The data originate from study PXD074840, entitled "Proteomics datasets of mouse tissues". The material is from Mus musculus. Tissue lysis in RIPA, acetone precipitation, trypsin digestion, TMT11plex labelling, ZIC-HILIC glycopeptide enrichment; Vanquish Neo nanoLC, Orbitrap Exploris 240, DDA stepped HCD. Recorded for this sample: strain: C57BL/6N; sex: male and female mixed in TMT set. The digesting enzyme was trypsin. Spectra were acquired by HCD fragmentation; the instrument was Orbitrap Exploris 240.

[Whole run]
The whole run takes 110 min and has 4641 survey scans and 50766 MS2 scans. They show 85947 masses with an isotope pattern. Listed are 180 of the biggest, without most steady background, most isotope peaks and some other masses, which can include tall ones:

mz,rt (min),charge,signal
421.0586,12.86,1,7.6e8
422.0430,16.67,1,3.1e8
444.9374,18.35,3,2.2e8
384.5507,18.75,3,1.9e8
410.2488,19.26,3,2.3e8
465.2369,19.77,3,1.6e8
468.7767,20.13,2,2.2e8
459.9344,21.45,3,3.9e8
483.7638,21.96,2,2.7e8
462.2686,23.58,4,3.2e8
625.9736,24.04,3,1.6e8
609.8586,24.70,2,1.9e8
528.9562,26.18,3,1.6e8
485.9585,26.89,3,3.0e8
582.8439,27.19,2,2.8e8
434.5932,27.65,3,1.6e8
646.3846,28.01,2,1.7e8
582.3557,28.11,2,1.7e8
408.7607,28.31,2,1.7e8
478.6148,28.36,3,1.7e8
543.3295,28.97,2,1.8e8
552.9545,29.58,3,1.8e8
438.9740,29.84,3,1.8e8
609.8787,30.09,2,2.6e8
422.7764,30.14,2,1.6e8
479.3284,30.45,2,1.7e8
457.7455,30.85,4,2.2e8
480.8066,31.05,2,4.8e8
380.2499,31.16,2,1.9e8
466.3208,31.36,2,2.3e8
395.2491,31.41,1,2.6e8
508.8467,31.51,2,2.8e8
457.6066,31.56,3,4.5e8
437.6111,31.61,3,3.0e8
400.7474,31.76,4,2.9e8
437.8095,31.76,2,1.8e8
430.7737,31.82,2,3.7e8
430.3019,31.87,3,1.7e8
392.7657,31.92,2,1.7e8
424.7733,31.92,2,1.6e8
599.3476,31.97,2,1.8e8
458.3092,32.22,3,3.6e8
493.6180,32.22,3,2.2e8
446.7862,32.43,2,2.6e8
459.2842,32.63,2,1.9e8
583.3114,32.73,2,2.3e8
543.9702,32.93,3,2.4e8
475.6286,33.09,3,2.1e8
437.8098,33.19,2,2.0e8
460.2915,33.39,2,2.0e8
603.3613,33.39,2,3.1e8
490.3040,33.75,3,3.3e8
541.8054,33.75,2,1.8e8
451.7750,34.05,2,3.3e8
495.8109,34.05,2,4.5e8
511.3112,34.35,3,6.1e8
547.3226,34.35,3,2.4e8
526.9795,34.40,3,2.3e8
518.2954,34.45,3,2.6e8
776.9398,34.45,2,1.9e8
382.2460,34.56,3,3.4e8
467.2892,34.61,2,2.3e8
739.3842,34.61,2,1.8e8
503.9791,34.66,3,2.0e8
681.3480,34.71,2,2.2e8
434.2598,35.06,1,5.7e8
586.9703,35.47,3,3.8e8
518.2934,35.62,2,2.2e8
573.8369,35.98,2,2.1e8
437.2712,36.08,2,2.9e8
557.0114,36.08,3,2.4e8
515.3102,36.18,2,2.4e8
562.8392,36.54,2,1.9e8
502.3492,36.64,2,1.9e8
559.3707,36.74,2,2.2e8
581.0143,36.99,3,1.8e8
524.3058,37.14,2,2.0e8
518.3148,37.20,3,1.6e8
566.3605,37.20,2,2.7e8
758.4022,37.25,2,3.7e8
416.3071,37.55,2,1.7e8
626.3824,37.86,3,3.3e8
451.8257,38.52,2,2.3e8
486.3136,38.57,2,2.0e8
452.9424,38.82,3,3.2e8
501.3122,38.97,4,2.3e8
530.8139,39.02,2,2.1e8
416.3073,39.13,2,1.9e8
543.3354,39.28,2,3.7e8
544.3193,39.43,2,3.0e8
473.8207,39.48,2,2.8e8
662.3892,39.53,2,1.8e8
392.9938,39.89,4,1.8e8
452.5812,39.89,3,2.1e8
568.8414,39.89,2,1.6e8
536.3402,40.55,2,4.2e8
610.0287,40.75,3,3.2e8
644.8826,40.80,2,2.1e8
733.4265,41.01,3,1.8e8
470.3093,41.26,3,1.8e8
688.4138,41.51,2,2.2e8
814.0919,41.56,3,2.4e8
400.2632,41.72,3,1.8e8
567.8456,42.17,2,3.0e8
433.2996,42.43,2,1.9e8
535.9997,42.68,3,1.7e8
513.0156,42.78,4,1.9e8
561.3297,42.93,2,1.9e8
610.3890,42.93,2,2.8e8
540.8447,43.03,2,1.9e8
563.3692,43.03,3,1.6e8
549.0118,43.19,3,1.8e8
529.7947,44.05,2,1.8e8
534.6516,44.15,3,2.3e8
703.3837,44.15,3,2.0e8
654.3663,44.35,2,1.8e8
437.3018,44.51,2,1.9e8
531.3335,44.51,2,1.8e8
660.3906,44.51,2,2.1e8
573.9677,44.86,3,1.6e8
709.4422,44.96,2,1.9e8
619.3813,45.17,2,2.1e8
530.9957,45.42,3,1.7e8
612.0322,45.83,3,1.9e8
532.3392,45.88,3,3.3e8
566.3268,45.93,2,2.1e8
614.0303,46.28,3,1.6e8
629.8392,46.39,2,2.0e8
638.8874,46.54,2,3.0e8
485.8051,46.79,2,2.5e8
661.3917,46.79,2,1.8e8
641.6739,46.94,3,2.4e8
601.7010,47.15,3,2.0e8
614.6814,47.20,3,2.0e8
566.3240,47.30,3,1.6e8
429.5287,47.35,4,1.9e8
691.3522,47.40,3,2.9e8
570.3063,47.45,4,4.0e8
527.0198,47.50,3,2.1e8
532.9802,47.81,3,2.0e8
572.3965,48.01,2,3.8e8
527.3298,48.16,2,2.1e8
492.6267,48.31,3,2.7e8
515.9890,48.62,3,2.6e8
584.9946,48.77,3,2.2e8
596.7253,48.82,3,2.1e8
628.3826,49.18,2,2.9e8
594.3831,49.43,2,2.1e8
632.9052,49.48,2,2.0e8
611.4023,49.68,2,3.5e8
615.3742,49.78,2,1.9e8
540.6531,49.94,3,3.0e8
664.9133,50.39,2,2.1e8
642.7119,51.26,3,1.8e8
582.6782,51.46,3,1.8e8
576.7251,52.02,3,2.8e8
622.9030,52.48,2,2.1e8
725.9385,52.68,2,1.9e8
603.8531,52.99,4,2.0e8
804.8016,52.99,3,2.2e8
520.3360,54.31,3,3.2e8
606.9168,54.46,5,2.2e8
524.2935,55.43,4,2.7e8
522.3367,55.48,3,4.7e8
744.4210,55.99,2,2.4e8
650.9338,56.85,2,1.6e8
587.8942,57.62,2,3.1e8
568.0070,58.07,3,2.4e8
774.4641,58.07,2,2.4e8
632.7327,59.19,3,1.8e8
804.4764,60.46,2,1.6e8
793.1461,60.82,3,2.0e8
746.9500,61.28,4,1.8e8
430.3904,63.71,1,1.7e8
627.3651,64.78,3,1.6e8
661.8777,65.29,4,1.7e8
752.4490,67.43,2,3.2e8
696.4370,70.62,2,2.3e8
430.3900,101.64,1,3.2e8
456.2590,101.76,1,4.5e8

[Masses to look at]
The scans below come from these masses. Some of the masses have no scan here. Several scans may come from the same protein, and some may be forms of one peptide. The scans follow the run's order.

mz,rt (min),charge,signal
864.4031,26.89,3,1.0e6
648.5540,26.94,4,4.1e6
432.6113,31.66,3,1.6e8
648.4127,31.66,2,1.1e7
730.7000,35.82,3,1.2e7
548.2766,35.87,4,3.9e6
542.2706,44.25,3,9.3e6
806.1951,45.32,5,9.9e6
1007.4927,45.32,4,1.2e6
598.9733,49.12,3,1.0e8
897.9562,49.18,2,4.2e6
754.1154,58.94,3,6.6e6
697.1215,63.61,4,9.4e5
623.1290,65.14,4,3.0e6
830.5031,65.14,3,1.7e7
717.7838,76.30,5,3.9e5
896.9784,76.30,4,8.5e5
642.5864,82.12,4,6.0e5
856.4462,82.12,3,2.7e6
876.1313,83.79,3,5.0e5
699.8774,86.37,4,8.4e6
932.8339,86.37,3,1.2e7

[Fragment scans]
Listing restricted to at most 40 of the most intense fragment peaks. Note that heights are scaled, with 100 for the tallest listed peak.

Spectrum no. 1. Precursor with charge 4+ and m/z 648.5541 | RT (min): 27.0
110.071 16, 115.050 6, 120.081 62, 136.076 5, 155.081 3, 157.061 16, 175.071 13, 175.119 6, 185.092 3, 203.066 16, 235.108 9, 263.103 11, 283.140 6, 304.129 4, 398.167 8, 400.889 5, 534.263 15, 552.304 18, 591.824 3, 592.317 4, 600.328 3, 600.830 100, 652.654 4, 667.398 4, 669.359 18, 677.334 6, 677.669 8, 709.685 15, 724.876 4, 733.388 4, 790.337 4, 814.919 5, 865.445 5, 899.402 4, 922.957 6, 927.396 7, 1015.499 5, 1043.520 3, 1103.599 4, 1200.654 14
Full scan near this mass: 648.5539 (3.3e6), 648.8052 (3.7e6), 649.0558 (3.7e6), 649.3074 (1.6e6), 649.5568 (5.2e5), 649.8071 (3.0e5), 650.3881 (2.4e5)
Peptide: SDFDPGQDTYQHPPK[+229.1629]DSSGQR
Assignment confidence: confident, 99%
What each peak is: 175.119 is y1 | 534.263 is y5 | 1103.599 is y8 | 552.304 is y8^2+ | 1200.654 is y9 | 600.830 is y9^2+ | 400.889 is y9^3+ | 669.359 is y10^2+ | 733.388 is y11^2+ | 814.919 is y12^2+ | 865.445 is y13^2+ | 922.957 is y14^2+ | 1015.499 is y16^2+ | 677.334 is y16^3+ | 709.685 is y17^3+ | 203.066 is b2 | 591.824 is y9-18^2+ | 592.317 is y9-17^2+ | 724.876 is y11-17^2+ | 175.071 is a2 | 155.081 is internal PG | 235.108 is internal DF-28 | 263.103 is internal DF | 283.140 is internal PGQ | 398.167 is internal DPGQ | 667.398 is internal PPK[+229.1629]D | 110.071 is immonium H | 120.081 is immonium F | 136.076 is immonium Y | 677.669 is y16^3+ isotope

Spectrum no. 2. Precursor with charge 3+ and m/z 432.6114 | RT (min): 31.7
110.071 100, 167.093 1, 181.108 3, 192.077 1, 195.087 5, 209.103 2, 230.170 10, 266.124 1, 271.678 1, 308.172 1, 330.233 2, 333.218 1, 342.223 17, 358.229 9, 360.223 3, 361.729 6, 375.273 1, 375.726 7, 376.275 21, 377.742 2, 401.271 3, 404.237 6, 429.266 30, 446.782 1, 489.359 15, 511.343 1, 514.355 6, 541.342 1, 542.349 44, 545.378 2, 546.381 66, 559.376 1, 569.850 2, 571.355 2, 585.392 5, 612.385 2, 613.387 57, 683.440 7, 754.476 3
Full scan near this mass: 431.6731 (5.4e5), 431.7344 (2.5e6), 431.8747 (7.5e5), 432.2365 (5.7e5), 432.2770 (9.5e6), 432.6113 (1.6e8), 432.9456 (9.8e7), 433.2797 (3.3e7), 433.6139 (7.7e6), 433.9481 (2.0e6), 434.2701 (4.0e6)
Peptide: [+229.1629]-QALAHGLK[+229.1629]
Assignment confidence: confident, 99%
What each peak is: 376.275 is y1 | 489.359 is y2 | 546.381 is y3 | 683.440 is y4 | 342.223 is y4^2+ | 754.476 is y5 | 377.742 is y5^2+ | 358.229 is b1 | 429.266 is b2 | 542.349 is b3 | 613.387 is b4 | 375.726 is b5^2+ | 404.237 is b6^2+ | 330.233 is a1 | 401.271 is a2 | 514.355 is a3 | 585.392 is a4 | 167.093 is internal HG-28 | 181.108 is internal AH-28 | 195.087 is internal HG | 209.103 is internal AH | 266.124 is internal AHG | 308.172 is internal HGL | 110.071 is immonium H | 230.170 is cleaved tag

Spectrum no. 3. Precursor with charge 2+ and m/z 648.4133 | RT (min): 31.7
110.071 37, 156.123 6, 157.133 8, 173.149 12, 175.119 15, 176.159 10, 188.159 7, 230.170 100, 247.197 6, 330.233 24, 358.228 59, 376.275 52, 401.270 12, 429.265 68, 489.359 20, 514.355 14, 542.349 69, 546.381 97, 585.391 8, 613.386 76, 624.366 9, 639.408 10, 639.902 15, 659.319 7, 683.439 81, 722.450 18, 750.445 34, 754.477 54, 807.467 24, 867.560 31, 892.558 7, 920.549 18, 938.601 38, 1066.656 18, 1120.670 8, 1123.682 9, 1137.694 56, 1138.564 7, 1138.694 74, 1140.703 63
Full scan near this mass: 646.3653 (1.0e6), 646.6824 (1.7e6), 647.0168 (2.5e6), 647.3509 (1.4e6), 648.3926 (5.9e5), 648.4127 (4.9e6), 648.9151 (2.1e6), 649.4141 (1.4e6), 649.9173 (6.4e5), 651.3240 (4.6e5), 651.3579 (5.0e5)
The same neutral mass as scan 2, at another charge and at about the same time. Shared peaks include scan 2's b2, b3, b4, y1, y2, y3, y4 and y5.
Peptide: [+229.1629]-QALAHGLK[+229.1629]
Assignment confidence: confident, 99%
What each peak is: 376.275 is y1 | 489.359 is y2 | 546.381 is y3 | 683.439 is y4 | 754.477 is y5 | 867.560 is y6 | 938.601 is y7 | 358.228 is b1 | 429.265 is b2 | 542.349 is b3 | 613.386 is b4 | 750.445 is b5 | 807.467 is b6 | 920.549 is b7 | 330.233 is a1 | 401.270 is a2 | 514.355 is a3 | 585.391 is a4 | 722.450 is a5 | 892.558 is a7 | 639.408 is precursor-18^2+ | 639.902 is precursor-17^2+ | 110.071 is immonium H | 230.170 is cleaved tag

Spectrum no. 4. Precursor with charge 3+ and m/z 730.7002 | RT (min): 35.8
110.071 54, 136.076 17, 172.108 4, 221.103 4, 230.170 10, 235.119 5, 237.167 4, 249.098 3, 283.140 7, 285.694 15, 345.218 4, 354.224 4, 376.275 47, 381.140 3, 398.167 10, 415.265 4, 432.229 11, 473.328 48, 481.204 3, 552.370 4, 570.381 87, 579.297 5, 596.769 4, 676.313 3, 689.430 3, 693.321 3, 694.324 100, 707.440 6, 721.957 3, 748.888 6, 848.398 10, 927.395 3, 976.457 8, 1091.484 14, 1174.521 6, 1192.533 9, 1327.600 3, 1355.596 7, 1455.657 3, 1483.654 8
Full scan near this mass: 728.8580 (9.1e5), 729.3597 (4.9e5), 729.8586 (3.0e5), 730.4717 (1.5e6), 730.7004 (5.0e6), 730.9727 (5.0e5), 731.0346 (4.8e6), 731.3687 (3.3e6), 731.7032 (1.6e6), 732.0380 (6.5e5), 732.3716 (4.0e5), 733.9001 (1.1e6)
Peptide: [+229.1629]-SDFDPGQDTYQHPPK[+229.1629]
Assignment confidence: confident, 99%
What each peak is: 376.275 is y1 | 473.328 is y2 | 237.167 is y2^2+ | 570.381 is y3 | 285.694 is y3^2+ | 707.440 is y4 | 354.224 is y4^2+ | 748.888 is y11^2+ | 432.229 is b2 | 579.297 is b3 | 694.324 is b4 | 848.398 is b6 | 976.457 is b7 | 1091.484 is b8 | 1192.533 is b9 | 1355.596 is b10 | 1483.654 is b11 | 552.370 is y3-18 | 689.430 is y4-18 | 676.313 is b4-18 | 1174.521 is b9-18 | 1327.600 is a10 | 1455.657 is a11 | 235.119 is internal HP | 283.140 is internal PGQ | 398.167 is internal DPGQ | 110.071 is immonium H | 136.076 is immonium Y | 230.170 is cleaved tag

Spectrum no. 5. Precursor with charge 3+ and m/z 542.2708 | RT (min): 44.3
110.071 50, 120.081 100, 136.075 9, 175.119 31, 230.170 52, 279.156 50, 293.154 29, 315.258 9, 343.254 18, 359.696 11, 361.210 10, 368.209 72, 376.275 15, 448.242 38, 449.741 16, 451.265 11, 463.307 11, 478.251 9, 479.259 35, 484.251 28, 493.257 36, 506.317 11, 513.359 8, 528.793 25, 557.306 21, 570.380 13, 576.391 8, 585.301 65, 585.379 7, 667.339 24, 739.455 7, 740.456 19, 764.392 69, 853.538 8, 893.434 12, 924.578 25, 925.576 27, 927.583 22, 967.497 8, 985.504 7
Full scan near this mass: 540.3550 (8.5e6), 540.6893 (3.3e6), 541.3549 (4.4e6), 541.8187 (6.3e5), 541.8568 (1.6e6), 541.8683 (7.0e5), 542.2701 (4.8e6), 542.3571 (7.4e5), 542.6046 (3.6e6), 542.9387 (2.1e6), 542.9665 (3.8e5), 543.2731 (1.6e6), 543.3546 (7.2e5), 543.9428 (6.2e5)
Peptide: [+229.1629]-MSHFEPSEYIR
Assignment confidence: confident, 99%
What each peak is: 175.119 is y1 | 451.265 is y3 | 667.339 is y5 | 764.392 is y6 | 893.434 is y7 | 361.210 is b1 | 448.242 is b2 | 585.301 is b3 | 293.154 is b3^2+ | 557.306 is a3 | 110.071 is immonium H | 120.081 is immonium F | 136.075 is immonium Y | 230.170 is cleaved tag

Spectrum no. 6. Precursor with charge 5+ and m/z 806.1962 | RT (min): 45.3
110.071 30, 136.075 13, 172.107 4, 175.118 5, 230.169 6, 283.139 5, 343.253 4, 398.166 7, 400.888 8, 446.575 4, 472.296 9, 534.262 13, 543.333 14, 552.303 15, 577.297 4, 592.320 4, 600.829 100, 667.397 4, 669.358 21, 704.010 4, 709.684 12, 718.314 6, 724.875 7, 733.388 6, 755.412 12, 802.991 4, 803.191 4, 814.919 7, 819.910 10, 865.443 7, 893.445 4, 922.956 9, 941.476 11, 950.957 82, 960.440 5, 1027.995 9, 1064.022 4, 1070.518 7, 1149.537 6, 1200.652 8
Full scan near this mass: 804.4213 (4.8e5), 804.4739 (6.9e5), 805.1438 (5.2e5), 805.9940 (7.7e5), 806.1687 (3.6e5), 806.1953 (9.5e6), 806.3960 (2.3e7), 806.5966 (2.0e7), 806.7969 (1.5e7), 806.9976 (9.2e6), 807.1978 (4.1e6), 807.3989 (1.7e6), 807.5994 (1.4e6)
Against scan 1, the neutral mass is about 1435.76 Da heavier. Recurring here: that scan's y9^2+, y9^3+, y10^2+, y11^2+, y12^2+, y13^2+, y14^2+ and y17^3+.
Peptide: [+229.1629]-LEAPDADELPRSDFDPGQDTYQHPPK[+229.1629]DSSGQR
Assignment confidence: confident, 99%
What each peak is: 175.118 is y1 | 534.262 is y5 | 552.303 is y8^2+ | 1200.652 is y9 | 600.829 is y9^2+ | 400.888 is y9^3+ | 669.358 is y10^2+ | 446.575 is y10^3+ | 733.388 is y11^2+ | 814.919 is y12^2+ | 865.443 is y13^2+ | 577.297 is y13^3+ | 922.956 is y14^2+ | 1064.022 is y17^2+ | 709.684 is y17^3+ | 343.253 is b1 | 472.296 is b2 | 543.333 is b3 | 755.412 is b5 | 941.476 is b7 | 1070.518 is b8 | 819.910 is b13^2+ | 893.445 is b14^2+ | 950.957 is b15^2+ | 1027.995 is b17^2+ | 1149.537 is b19^2+ | 592.320 is y9-17^2+ | 724.875 is y11-17^2+ | 283.139 is internal PGQ | 398.166 is internal DPGQ | 667.397 is internal PPK[+229.1629]D | 718.314 is internal PRSDFD | 110.071 is immonium H | 136.075 is immonium Y | 230.169 is cleaved tag

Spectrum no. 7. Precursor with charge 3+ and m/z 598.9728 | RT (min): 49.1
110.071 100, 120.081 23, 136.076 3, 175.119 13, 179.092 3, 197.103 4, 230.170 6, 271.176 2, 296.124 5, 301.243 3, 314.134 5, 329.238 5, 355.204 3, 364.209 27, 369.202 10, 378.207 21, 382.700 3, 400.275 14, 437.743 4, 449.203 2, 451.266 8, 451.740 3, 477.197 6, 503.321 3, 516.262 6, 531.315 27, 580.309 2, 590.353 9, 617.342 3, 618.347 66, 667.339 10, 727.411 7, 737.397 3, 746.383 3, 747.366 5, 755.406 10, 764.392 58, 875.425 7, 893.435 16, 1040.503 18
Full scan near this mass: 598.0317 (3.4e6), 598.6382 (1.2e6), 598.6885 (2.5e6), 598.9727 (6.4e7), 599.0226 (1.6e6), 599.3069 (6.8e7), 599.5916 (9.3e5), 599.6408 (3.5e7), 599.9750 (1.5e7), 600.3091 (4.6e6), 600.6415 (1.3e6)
Relative to scan 5, the neutral mass is about 170.11 Da heavier. The peaks in common include that scan's y1, y3, y5, y6 and y7. Moved by the same mass, divided by the ion's charge: scan 5's b1 to 531.315 (b3 here), b2 to 618.347 (b4 here), b3 to 755.406 (b5 here), b3^2+ to 378.207 (b5^2+ here).
Peptide: [+229.1629]-VAMSHFEPSEYIR
Assignment confidence: confident, 99%
What each peak is: 175.119 is y1 | 451.266 is y3 | 580.309 is y4 | 667.339 is y5 | 764.392 is y6 | 382.700 is y6^2+ | 893.435 is y7 | 1040.503 is y8 | 329.238 is b1 | 400.275 is b2 | 531.315 is b3 | 618.347 is b4 | 755.406 is b5 | 378.207 is b5^2+ | 451.740 is b6^2+ | 516.262 is b7^2+ | 271.176 is y2-17 | 746.383 is y6-18 | 747.366 is y6-17 | 875.425 is y7-18 | 737.397 is b5-18 | 369.202 is b5-18^2+ | 301.243 is a1 | 503.321 is a3 | 590.353 is a4 | 727.411 is a5 | 296.124 is internal EPS-18 | 314.134 is internal EPS | 477.197 is internal PSEY | 110.071 is immonium H | 120.081 is immonium F | 136.076 is immonium Y | 230.170 is cleaved tag

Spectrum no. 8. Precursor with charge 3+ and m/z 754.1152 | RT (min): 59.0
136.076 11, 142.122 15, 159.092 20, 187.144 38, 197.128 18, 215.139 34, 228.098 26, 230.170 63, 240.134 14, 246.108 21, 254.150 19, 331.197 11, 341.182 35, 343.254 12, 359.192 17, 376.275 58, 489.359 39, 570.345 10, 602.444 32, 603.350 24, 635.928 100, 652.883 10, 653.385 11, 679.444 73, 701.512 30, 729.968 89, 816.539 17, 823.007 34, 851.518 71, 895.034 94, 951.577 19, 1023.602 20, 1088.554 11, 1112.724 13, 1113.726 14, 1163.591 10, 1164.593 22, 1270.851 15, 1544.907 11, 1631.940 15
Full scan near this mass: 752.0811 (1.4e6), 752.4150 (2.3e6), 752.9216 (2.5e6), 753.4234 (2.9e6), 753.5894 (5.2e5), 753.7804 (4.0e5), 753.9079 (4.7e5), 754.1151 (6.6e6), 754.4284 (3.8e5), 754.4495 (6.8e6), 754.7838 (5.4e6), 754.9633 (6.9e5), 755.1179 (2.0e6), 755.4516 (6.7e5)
Peptide: LTGSLSGWTSPK[+229.1629]DVILK[+229.1629]
Assignment confidence: confident, 99%
What each peak is: 376.275 is y1 | 489.359 is y2 | 602.444 is y3 | 701.512 is y4 | 816.539 is y5 | 1270.851 is y7 | 635.928 is y7^2+ | 679.444 is y8^2+ | 729.968 is y9^2+ | 823.007 is y10^2+ | 851.518 is y11^2+ | 895.034 is y12^2+ | 951.577 is y13^2+ | 1023.602 is y15^2+ | 215.139 is b2 | 359.192 is b4 | 197.128 is b2-18 | 254.150 is b3-18 | 341.182 is b4-18 | 187.144 is a2 | 331.197 is a4 | 228.098 is internal TGS-18 | 246.108 is internal TGS | 570.345 is internal PK[+229.1629]D | 159.092 is immonium W | 230.170 is cleaved tag

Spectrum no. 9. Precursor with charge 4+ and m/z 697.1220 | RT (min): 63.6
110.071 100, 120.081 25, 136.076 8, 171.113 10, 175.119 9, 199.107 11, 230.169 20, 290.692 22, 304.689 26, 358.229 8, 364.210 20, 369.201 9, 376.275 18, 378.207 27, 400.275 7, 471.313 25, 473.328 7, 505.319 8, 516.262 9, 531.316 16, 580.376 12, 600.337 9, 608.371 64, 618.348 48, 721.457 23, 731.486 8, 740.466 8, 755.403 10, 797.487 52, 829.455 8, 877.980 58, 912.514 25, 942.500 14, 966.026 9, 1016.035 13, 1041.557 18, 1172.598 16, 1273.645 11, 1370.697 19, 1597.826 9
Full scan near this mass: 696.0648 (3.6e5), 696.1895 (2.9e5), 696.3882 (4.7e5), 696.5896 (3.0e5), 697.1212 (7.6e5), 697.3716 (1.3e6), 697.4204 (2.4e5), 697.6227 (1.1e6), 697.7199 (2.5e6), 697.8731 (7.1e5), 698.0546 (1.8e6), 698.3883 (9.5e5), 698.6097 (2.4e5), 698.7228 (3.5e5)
Against scan 7, this peptide measures about 990.56 Da heavier. Shared peaks include that scan's b2, b3, b4, b5, b5^2+ and b7^2+. Shifted by that mass, divided by the ion's charge: that scan's y6^2+ to 877.980 (y12^2+ here).
Peptide: [+229.1629]-VAMSHFEPSEYIRYDLLEK[+229.1629]
Assignment confidence: confident, 99%
What each peak is: 376.275 is y1 | 505.319 is y2 | 731.486 is y4 | 829.455 is y11^2+ | 877.980 is y12^2+ | 942.500 is y13^2+ | 1016.035 is y14^2+ | 400.275 is b2 | 531.316 is b3 | 618.348 is b4 | 755.403 is b5 | 378.207 is b5^2+ | 516.262 is b7^2+ | 600.337 is b4-18 | 369.201 is b5-18^2+ | 110.071 is immonium H | 120.081 is immonium F | 136.076 is immonium Y | 230.169 is cleaved tag

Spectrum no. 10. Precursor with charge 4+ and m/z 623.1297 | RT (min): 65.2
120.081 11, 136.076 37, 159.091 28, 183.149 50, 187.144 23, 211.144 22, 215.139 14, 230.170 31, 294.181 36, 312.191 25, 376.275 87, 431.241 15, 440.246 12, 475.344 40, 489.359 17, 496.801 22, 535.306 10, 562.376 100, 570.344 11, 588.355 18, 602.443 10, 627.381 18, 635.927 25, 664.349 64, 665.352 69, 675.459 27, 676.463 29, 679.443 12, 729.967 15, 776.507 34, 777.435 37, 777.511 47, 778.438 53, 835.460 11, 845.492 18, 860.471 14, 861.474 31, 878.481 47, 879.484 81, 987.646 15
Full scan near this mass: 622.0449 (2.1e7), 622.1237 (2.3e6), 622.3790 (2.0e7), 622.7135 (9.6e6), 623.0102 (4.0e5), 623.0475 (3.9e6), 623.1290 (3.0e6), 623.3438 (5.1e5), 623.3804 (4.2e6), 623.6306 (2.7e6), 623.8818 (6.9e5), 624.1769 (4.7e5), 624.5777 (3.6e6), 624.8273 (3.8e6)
Relative to scan 8, this peptide measures about 229.17 Da heavier. Recurring here: scan 8's y1, y2, y3, y7^2+, y8^2+ and y9^2+. Shifted by that mass: that scan's b4 to 588.355.
Peptide: [+229.1629]-LTGSLSGWTSPK[+229.1629]DVILK[+229.1629]
Assignment confidence: confident, 99%
What each peak is: 376.275 is y1 | 489.359 is y2 | 602.443 is y3 | 635.927 is y7^2+ | 679.443 is y8^2+ | 729.967 is y9^2+ | 588.355 is b4 | 845.492 is b7 | 570.344 is b4-18 | 159.091 is immonium W | 230.170 is cleaved tag
Likely also present: [+229.1629]-FASEITPITISVK[+229.1629]/3 at m/z 622.05, with 475.344 is y2 | 535.306 is b3 | 562.376 is y3 | 664.349 is b4 | 675.459 is y4 | 776.507 is y5 | 777.435 is b5 | 878.481 is b6

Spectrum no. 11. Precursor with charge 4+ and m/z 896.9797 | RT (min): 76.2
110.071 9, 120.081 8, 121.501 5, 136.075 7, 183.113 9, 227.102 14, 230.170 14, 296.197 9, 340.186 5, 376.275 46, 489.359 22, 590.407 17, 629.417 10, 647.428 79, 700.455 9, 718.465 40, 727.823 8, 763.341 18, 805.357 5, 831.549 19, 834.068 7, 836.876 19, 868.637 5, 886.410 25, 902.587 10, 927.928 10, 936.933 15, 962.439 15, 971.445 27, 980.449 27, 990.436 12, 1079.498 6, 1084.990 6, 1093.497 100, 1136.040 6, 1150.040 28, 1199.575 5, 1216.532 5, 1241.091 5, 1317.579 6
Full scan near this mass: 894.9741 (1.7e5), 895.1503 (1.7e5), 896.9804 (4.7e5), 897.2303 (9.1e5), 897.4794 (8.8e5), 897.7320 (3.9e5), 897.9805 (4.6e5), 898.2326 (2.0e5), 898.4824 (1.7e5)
Peptide: NFTGRNDANPETHAFVTSPEIVTALAIAGTLK[+229.1629]
Assignment confidence: confident, 99%
What each peak is: 376.275 is y1 | 489.359 is y2 | 590.407 is y3 | 647.428 is y4 | 718.465 is y5 | 831.549 is y6 | 902.587 is y7 | 700.455 is y12^2+ | 805.357 is b7 | 990.436 is b9 | 1216.532 is b11 | 1317.579 is b12 | 727.823 is b13^2+ | 763.341 is b14^2+ | 836.876 is b15^2+ | 886.410 is b16^2+ | 936.933 is b17^2+ | 980.449 is b18^2+ | 1093.497 is b20^2+ | 1150.040 is b21^2+ | 1199.575 is b22^2+ | 629.417 is y4-18 | 927.928 is b17-18^2+ | 971.445 is b18-18^2+ | 1084.990 is b20-17^2+ | 1241.091 is b23-18^2+ | 962.439 is a9 | 227.102 is internal PE | 340.186 is internal PEI | 110.071 is immonium H | 120.081 is immonium F | 230.170 is cleaved tag

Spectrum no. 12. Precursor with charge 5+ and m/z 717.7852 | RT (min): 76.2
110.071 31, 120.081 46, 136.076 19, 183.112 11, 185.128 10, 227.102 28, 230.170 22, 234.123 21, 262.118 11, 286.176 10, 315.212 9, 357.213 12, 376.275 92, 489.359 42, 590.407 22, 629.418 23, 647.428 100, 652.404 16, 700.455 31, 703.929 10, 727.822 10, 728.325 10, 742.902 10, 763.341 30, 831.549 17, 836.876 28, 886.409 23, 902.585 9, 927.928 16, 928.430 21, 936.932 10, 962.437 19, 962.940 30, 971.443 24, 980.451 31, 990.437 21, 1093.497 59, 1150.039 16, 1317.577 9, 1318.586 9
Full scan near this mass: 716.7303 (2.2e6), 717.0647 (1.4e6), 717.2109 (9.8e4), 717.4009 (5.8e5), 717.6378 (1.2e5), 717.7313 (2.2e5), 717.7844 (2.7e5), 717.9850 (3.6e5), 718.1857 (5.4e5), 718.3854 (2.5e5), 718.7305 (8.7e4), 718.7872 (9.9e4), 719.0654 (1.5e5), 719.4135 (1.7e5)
The same neutral mass as scan 11, at another charge and at about the same time. Shared peaks include that scan's b21^2+, y1, y2, y3, y4, y6, y7 and y12^2+.
Peptide: NFTGRNDANPETHAFVTSPEIVTALAIAGTLK[+229.1629]
Assignment confidence: confident, 99%
What each peak is: 376.275 is y1 | 489.359 is y2 | 590.407 is y3 | 647.428 is y4 | 831.549 is y6 | 902.585 is y7 | 700.455 is y12^2+ | 262.118 is b2 | 990.437 is b9 | 1317.577 is b12 | 727.822 is b13^2+ | 763.341 is b14^2+ | 836.876 is b15^2+ | 886.409 is b16^2+ | 936.932 is b17^2+ | 980.451 is b18^2+ | 1093.497 is b20^2+ | 1150.039 is b21^2+ | 629.418 is y4-18 | 315.212 is y4-18^2+ | 927.928 is b17-18^2+ | 971.443 is b18-18^2+ | 234.123 is a2 | 962.437 is a9 | 185.128 is internal AL | 227.102 is internal PE | 286.176 is internal TAL | 357.213 is internal TALA | 110.071 is immonium H | 120.081 is immonium F | 230.170 is cleaved tag | 728.325 is b13^2+ isotope | 928.430 is b17-18^2+ isotope | 1318.586 is b12 isotope

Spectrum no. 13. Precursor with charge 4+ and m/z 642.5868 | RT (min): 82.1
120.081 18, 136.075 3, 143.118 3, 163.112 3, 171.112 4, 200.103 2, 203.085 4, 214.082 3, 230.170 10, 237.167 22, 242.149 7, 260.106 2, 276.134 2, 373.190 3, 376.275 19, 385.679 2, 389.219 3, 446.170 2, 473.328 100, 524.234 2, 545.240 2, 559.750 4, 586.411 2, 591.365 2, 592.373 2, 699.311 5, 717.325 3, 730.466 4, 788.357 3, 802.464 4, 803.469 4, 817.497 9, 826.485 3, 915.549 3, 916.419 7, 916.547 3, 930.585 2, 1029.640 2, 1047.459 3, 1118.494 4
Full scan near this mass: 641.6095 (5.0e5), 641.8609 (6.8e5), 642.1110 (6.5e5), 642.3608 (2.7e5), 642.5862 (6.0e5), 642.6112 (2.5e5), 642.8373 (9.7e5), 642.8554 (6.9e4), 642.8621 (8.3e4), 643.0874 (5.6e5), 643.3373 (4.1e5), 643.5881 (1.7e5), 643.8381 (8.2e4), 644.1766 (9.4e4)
Peptide: VAMQDATAQMAMLQFISSGLPK[+229.1629]
Assignment confidence: confident, 99%
What each peak is: 376.275 is y1 | 473.328 is y2 | 237.167 is y2^2+ | 586.411 is y3 | 730.466 is y5 | 817.497 is y6 | 930.585 is y7 | 171.112 is b2 | 545.240 is b5 | 717.325 is b7 | 788.357 is b8 | 916.419 is b9 | 1047.459 is b10 | 1118.494 is b11 | 699.311 is b7-18 | 143.118 is a2 | 200.103 is internal AQ | 203.085 is internal AM | 242.149 is internal LQ | 260.106 is internal MQ | 276.134 is internal QF | 373.190 is internal MLQ | 389.219 is internal LQF | 446.170 is internal AMQD | 120.081 is immonium F | 230.170 is cleaved tag

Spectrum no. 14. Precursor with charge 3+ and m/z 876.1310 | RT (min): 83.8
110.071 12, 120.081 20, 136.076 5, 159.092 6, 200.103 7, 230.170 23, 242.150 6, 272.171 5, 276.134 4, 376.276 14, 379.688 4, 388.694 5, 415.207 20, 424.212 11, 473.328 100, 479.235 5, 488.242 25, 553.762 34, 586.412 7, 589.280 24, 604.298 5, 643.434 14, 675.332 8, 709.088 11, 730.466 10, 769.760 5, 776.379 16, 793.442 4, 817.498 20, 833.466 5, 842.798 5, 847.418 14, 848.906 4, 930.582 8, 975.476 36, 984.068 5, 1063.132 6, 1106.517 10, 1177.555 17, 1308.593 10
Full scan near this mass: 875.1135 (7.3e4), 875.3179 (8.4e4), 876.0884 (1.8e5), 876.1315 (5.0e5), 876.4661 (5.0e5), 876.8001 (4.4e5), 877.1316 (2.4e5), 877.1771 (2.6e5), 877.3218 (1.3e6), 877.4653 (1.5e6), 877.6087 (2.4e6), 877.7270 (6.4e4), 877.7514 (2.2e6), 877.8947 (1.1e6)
Compared with scan 13, the neutral mass is about 59.05 Da heavier. Shared peaks include that scan's y1, y2, y3, y5, y6 and y7. Moved by the same mass: that scan's b5 to 604.298 (b3 here), b7 to 776.379 (b5 here), b8 to 847.418 (b6 here), b9 to 975.476 (b7 here), b10 to 1106.517 (b8 here).
Peptide: [+229.1629]-MQDATAQMAMLQFISSGLPK[+229.1629]
Assignment confidence: confident, 99%
What each peak is: 376.276 is y1 | 473.328 is y2 | 586.412 is y3 | 643.434 is y4 | 730.466 is y5 | 817.498 is y6 | 930.582 is y7 | 604.298 is b3 | 675.332 is b4 | 776.379 is b5 | 847.418 is b6 | 975.476 is b7 | 1106.517 is b8 | 1177.555 is b9 | 1308.593 is b10 | 200.103 is internal AQ | 242.150 is internal LQ | 276.134 is internal QF | 120.081 is immonium F | 230.170 is cleaved tag

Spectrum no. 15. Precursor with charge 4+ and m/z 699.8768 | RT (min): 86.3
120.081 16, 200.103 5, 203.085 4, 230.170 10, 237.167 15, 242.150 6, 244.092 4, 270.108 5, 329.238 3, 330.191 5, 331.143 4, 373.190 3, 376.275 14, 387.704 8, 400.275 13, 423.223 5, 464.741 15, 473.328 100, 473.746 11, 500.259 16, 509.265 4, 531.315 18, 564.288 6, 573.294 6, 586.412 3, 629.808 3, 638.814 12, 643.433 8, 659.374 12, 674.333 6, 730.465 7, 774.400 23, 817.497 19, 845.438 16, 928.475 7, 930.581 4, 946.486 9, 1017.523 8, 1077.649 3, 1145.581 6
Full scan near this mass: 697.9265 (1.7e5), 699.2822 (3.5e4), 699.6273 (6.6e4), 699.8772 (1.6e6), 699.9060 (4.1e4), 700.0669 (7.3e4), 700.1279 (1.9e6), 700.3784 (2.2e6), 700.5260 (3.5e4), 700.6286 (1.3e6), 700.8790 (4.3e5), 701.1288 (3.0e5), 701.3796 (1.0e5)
Relative to scan 13, this peptide measures about 229.16 Da heavier. Recurring here: that scan's y1, y2, y2^2+, y3, y5, y6 and y7. Moved by the same mass: that scan's b2 to 400.275, b5 to 774.400, b7 to 946.486, b8 to 1017.523, b9 to 1145.581.
Peptide: [+229.1629]-VAMQDATAQMAMLQFISSGLPK[+229.1629]
Assignment confidence: confident, 99%
What each peak is: 376.275 is y1 | 473.328 is y2 | 237.167 is y2^2+ | 586.412 is y3 | 643.433 is y4 | 730.465 is y5 | 817.497 is y6 | 930.581 is y7 | 1077.649 is y8 | 329.238 is b1 | 400.275 is b2 | 531.315 is b3 | 659.374 is b4 | 774.400 is b5 | 845.438 is b6 | 946.486 is b7 | 1017.523 is b8 | 1145.581 is b9 | 928.475 is b7-18 | 200.103 is internal AQ | 203.085 is internal AM | 242.150 is internal LQ | 244.092 is internal QD | 331.143 is internal AMQ | 373.190 is internal MLQ | 120.081 is immonium F | 230.170 is cleaved tag

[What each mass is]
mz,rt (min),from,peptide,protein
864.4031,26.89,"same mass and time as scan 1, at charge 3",SDFDPGQDTYQHPPK[+229.1629]DSSGQR,Aco2
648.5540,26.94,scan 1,SDFDPGQDTYQHPPK[+229.1629]DSSGQR,Aco2
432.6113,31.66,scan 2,[+229.1629]-QALAHGLK[+229.1629],Aco2
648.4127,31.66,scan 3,[+229.1629]-QALAHGLK[+229.1629],Aco2
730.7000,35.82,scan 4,[+229.1629]-SDFDPGQDTYQHPPK[+229.1629],Aco2
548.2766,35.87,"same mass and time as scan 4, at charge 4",[+229.1629]-SDFDPGQDTYQHPPK[+229.1629],Aco2
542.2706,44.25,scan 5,[+229.1629]-MSHFEPSEYIR,Aco2
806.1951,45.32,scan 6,[+229.1629]-LEAPDADELPRSDFDPGQDTYQHPPK[+229.1629]DSSGQR,Aco2
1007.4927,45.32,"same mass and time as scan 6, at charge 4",[+229.1629]-LEAPDADELPRSDFDPGQDTYQHPPK[+229.1629]DSSGQR,Aco2
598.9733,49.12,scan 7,[+229.1629]-VAMSHFEPSEYIR,Aco2
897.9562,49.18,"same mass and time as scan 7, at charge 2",[+229.1629]-VAMSHFEPSEYIR,Aco2
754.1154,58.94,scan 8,LTGSLSGWTSPK[+229.1629]DVILK[+229.1629],Aco2
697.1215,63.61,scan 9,[+229.1629]-VAMSHFEPSEYIRYDLLEK[+229.1629],Aco2
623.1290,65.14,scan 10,[+229.1629]-LTGSLSGWTSPK[+229.1629]DVILK[+229.1629],Aco2
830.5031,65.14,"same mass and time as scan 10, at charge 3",[+229.1629]-LTGSLSGWTSPK[+229.1629]DVILK[+229.1629],Aco2
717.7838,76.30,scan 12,NFTGRNDANPETHAFVTSPEIVTALAIAGTLK[+229.1629],Aco2
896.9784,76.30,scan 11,NFTGRNDANPETHAFVTSPEIVTALAIAGTLK[+229.1629],Aco2
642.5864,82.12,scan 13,VAMQDATAQMAMLQFISSGLPK[+229.1629],Aco2
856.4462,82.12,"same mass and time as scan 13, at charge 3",VAMQDATAQMAMLQFISSGLPK[+229.1629],Aco2
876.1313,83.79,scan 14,[+229.1629]-MQDATAQMAMLQFISSGLPK[+229.1629],Aco2
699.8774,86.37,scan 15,[+229.1629]-VAMQDATAQMAMLQFISSGLPK[+229.1629],Aco2
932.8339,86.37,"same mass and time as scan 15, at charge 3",[+229.1629]-VAMQDATAQMAMLQFISSGLPK[+229.1629],Aco2

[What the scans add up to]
- Scans 1, 2, 3, 4, 5, 6, 7, 8, 9, 10, 11, 12, 13, 14 and 15: 11 peptides of Aconitate hydratase, mitochondrial (Aco2, Q99KI0). These scans cover residues 32-50, 96-117, 234-250, 402-409, 475-506 and 524-555 of its 780 residues.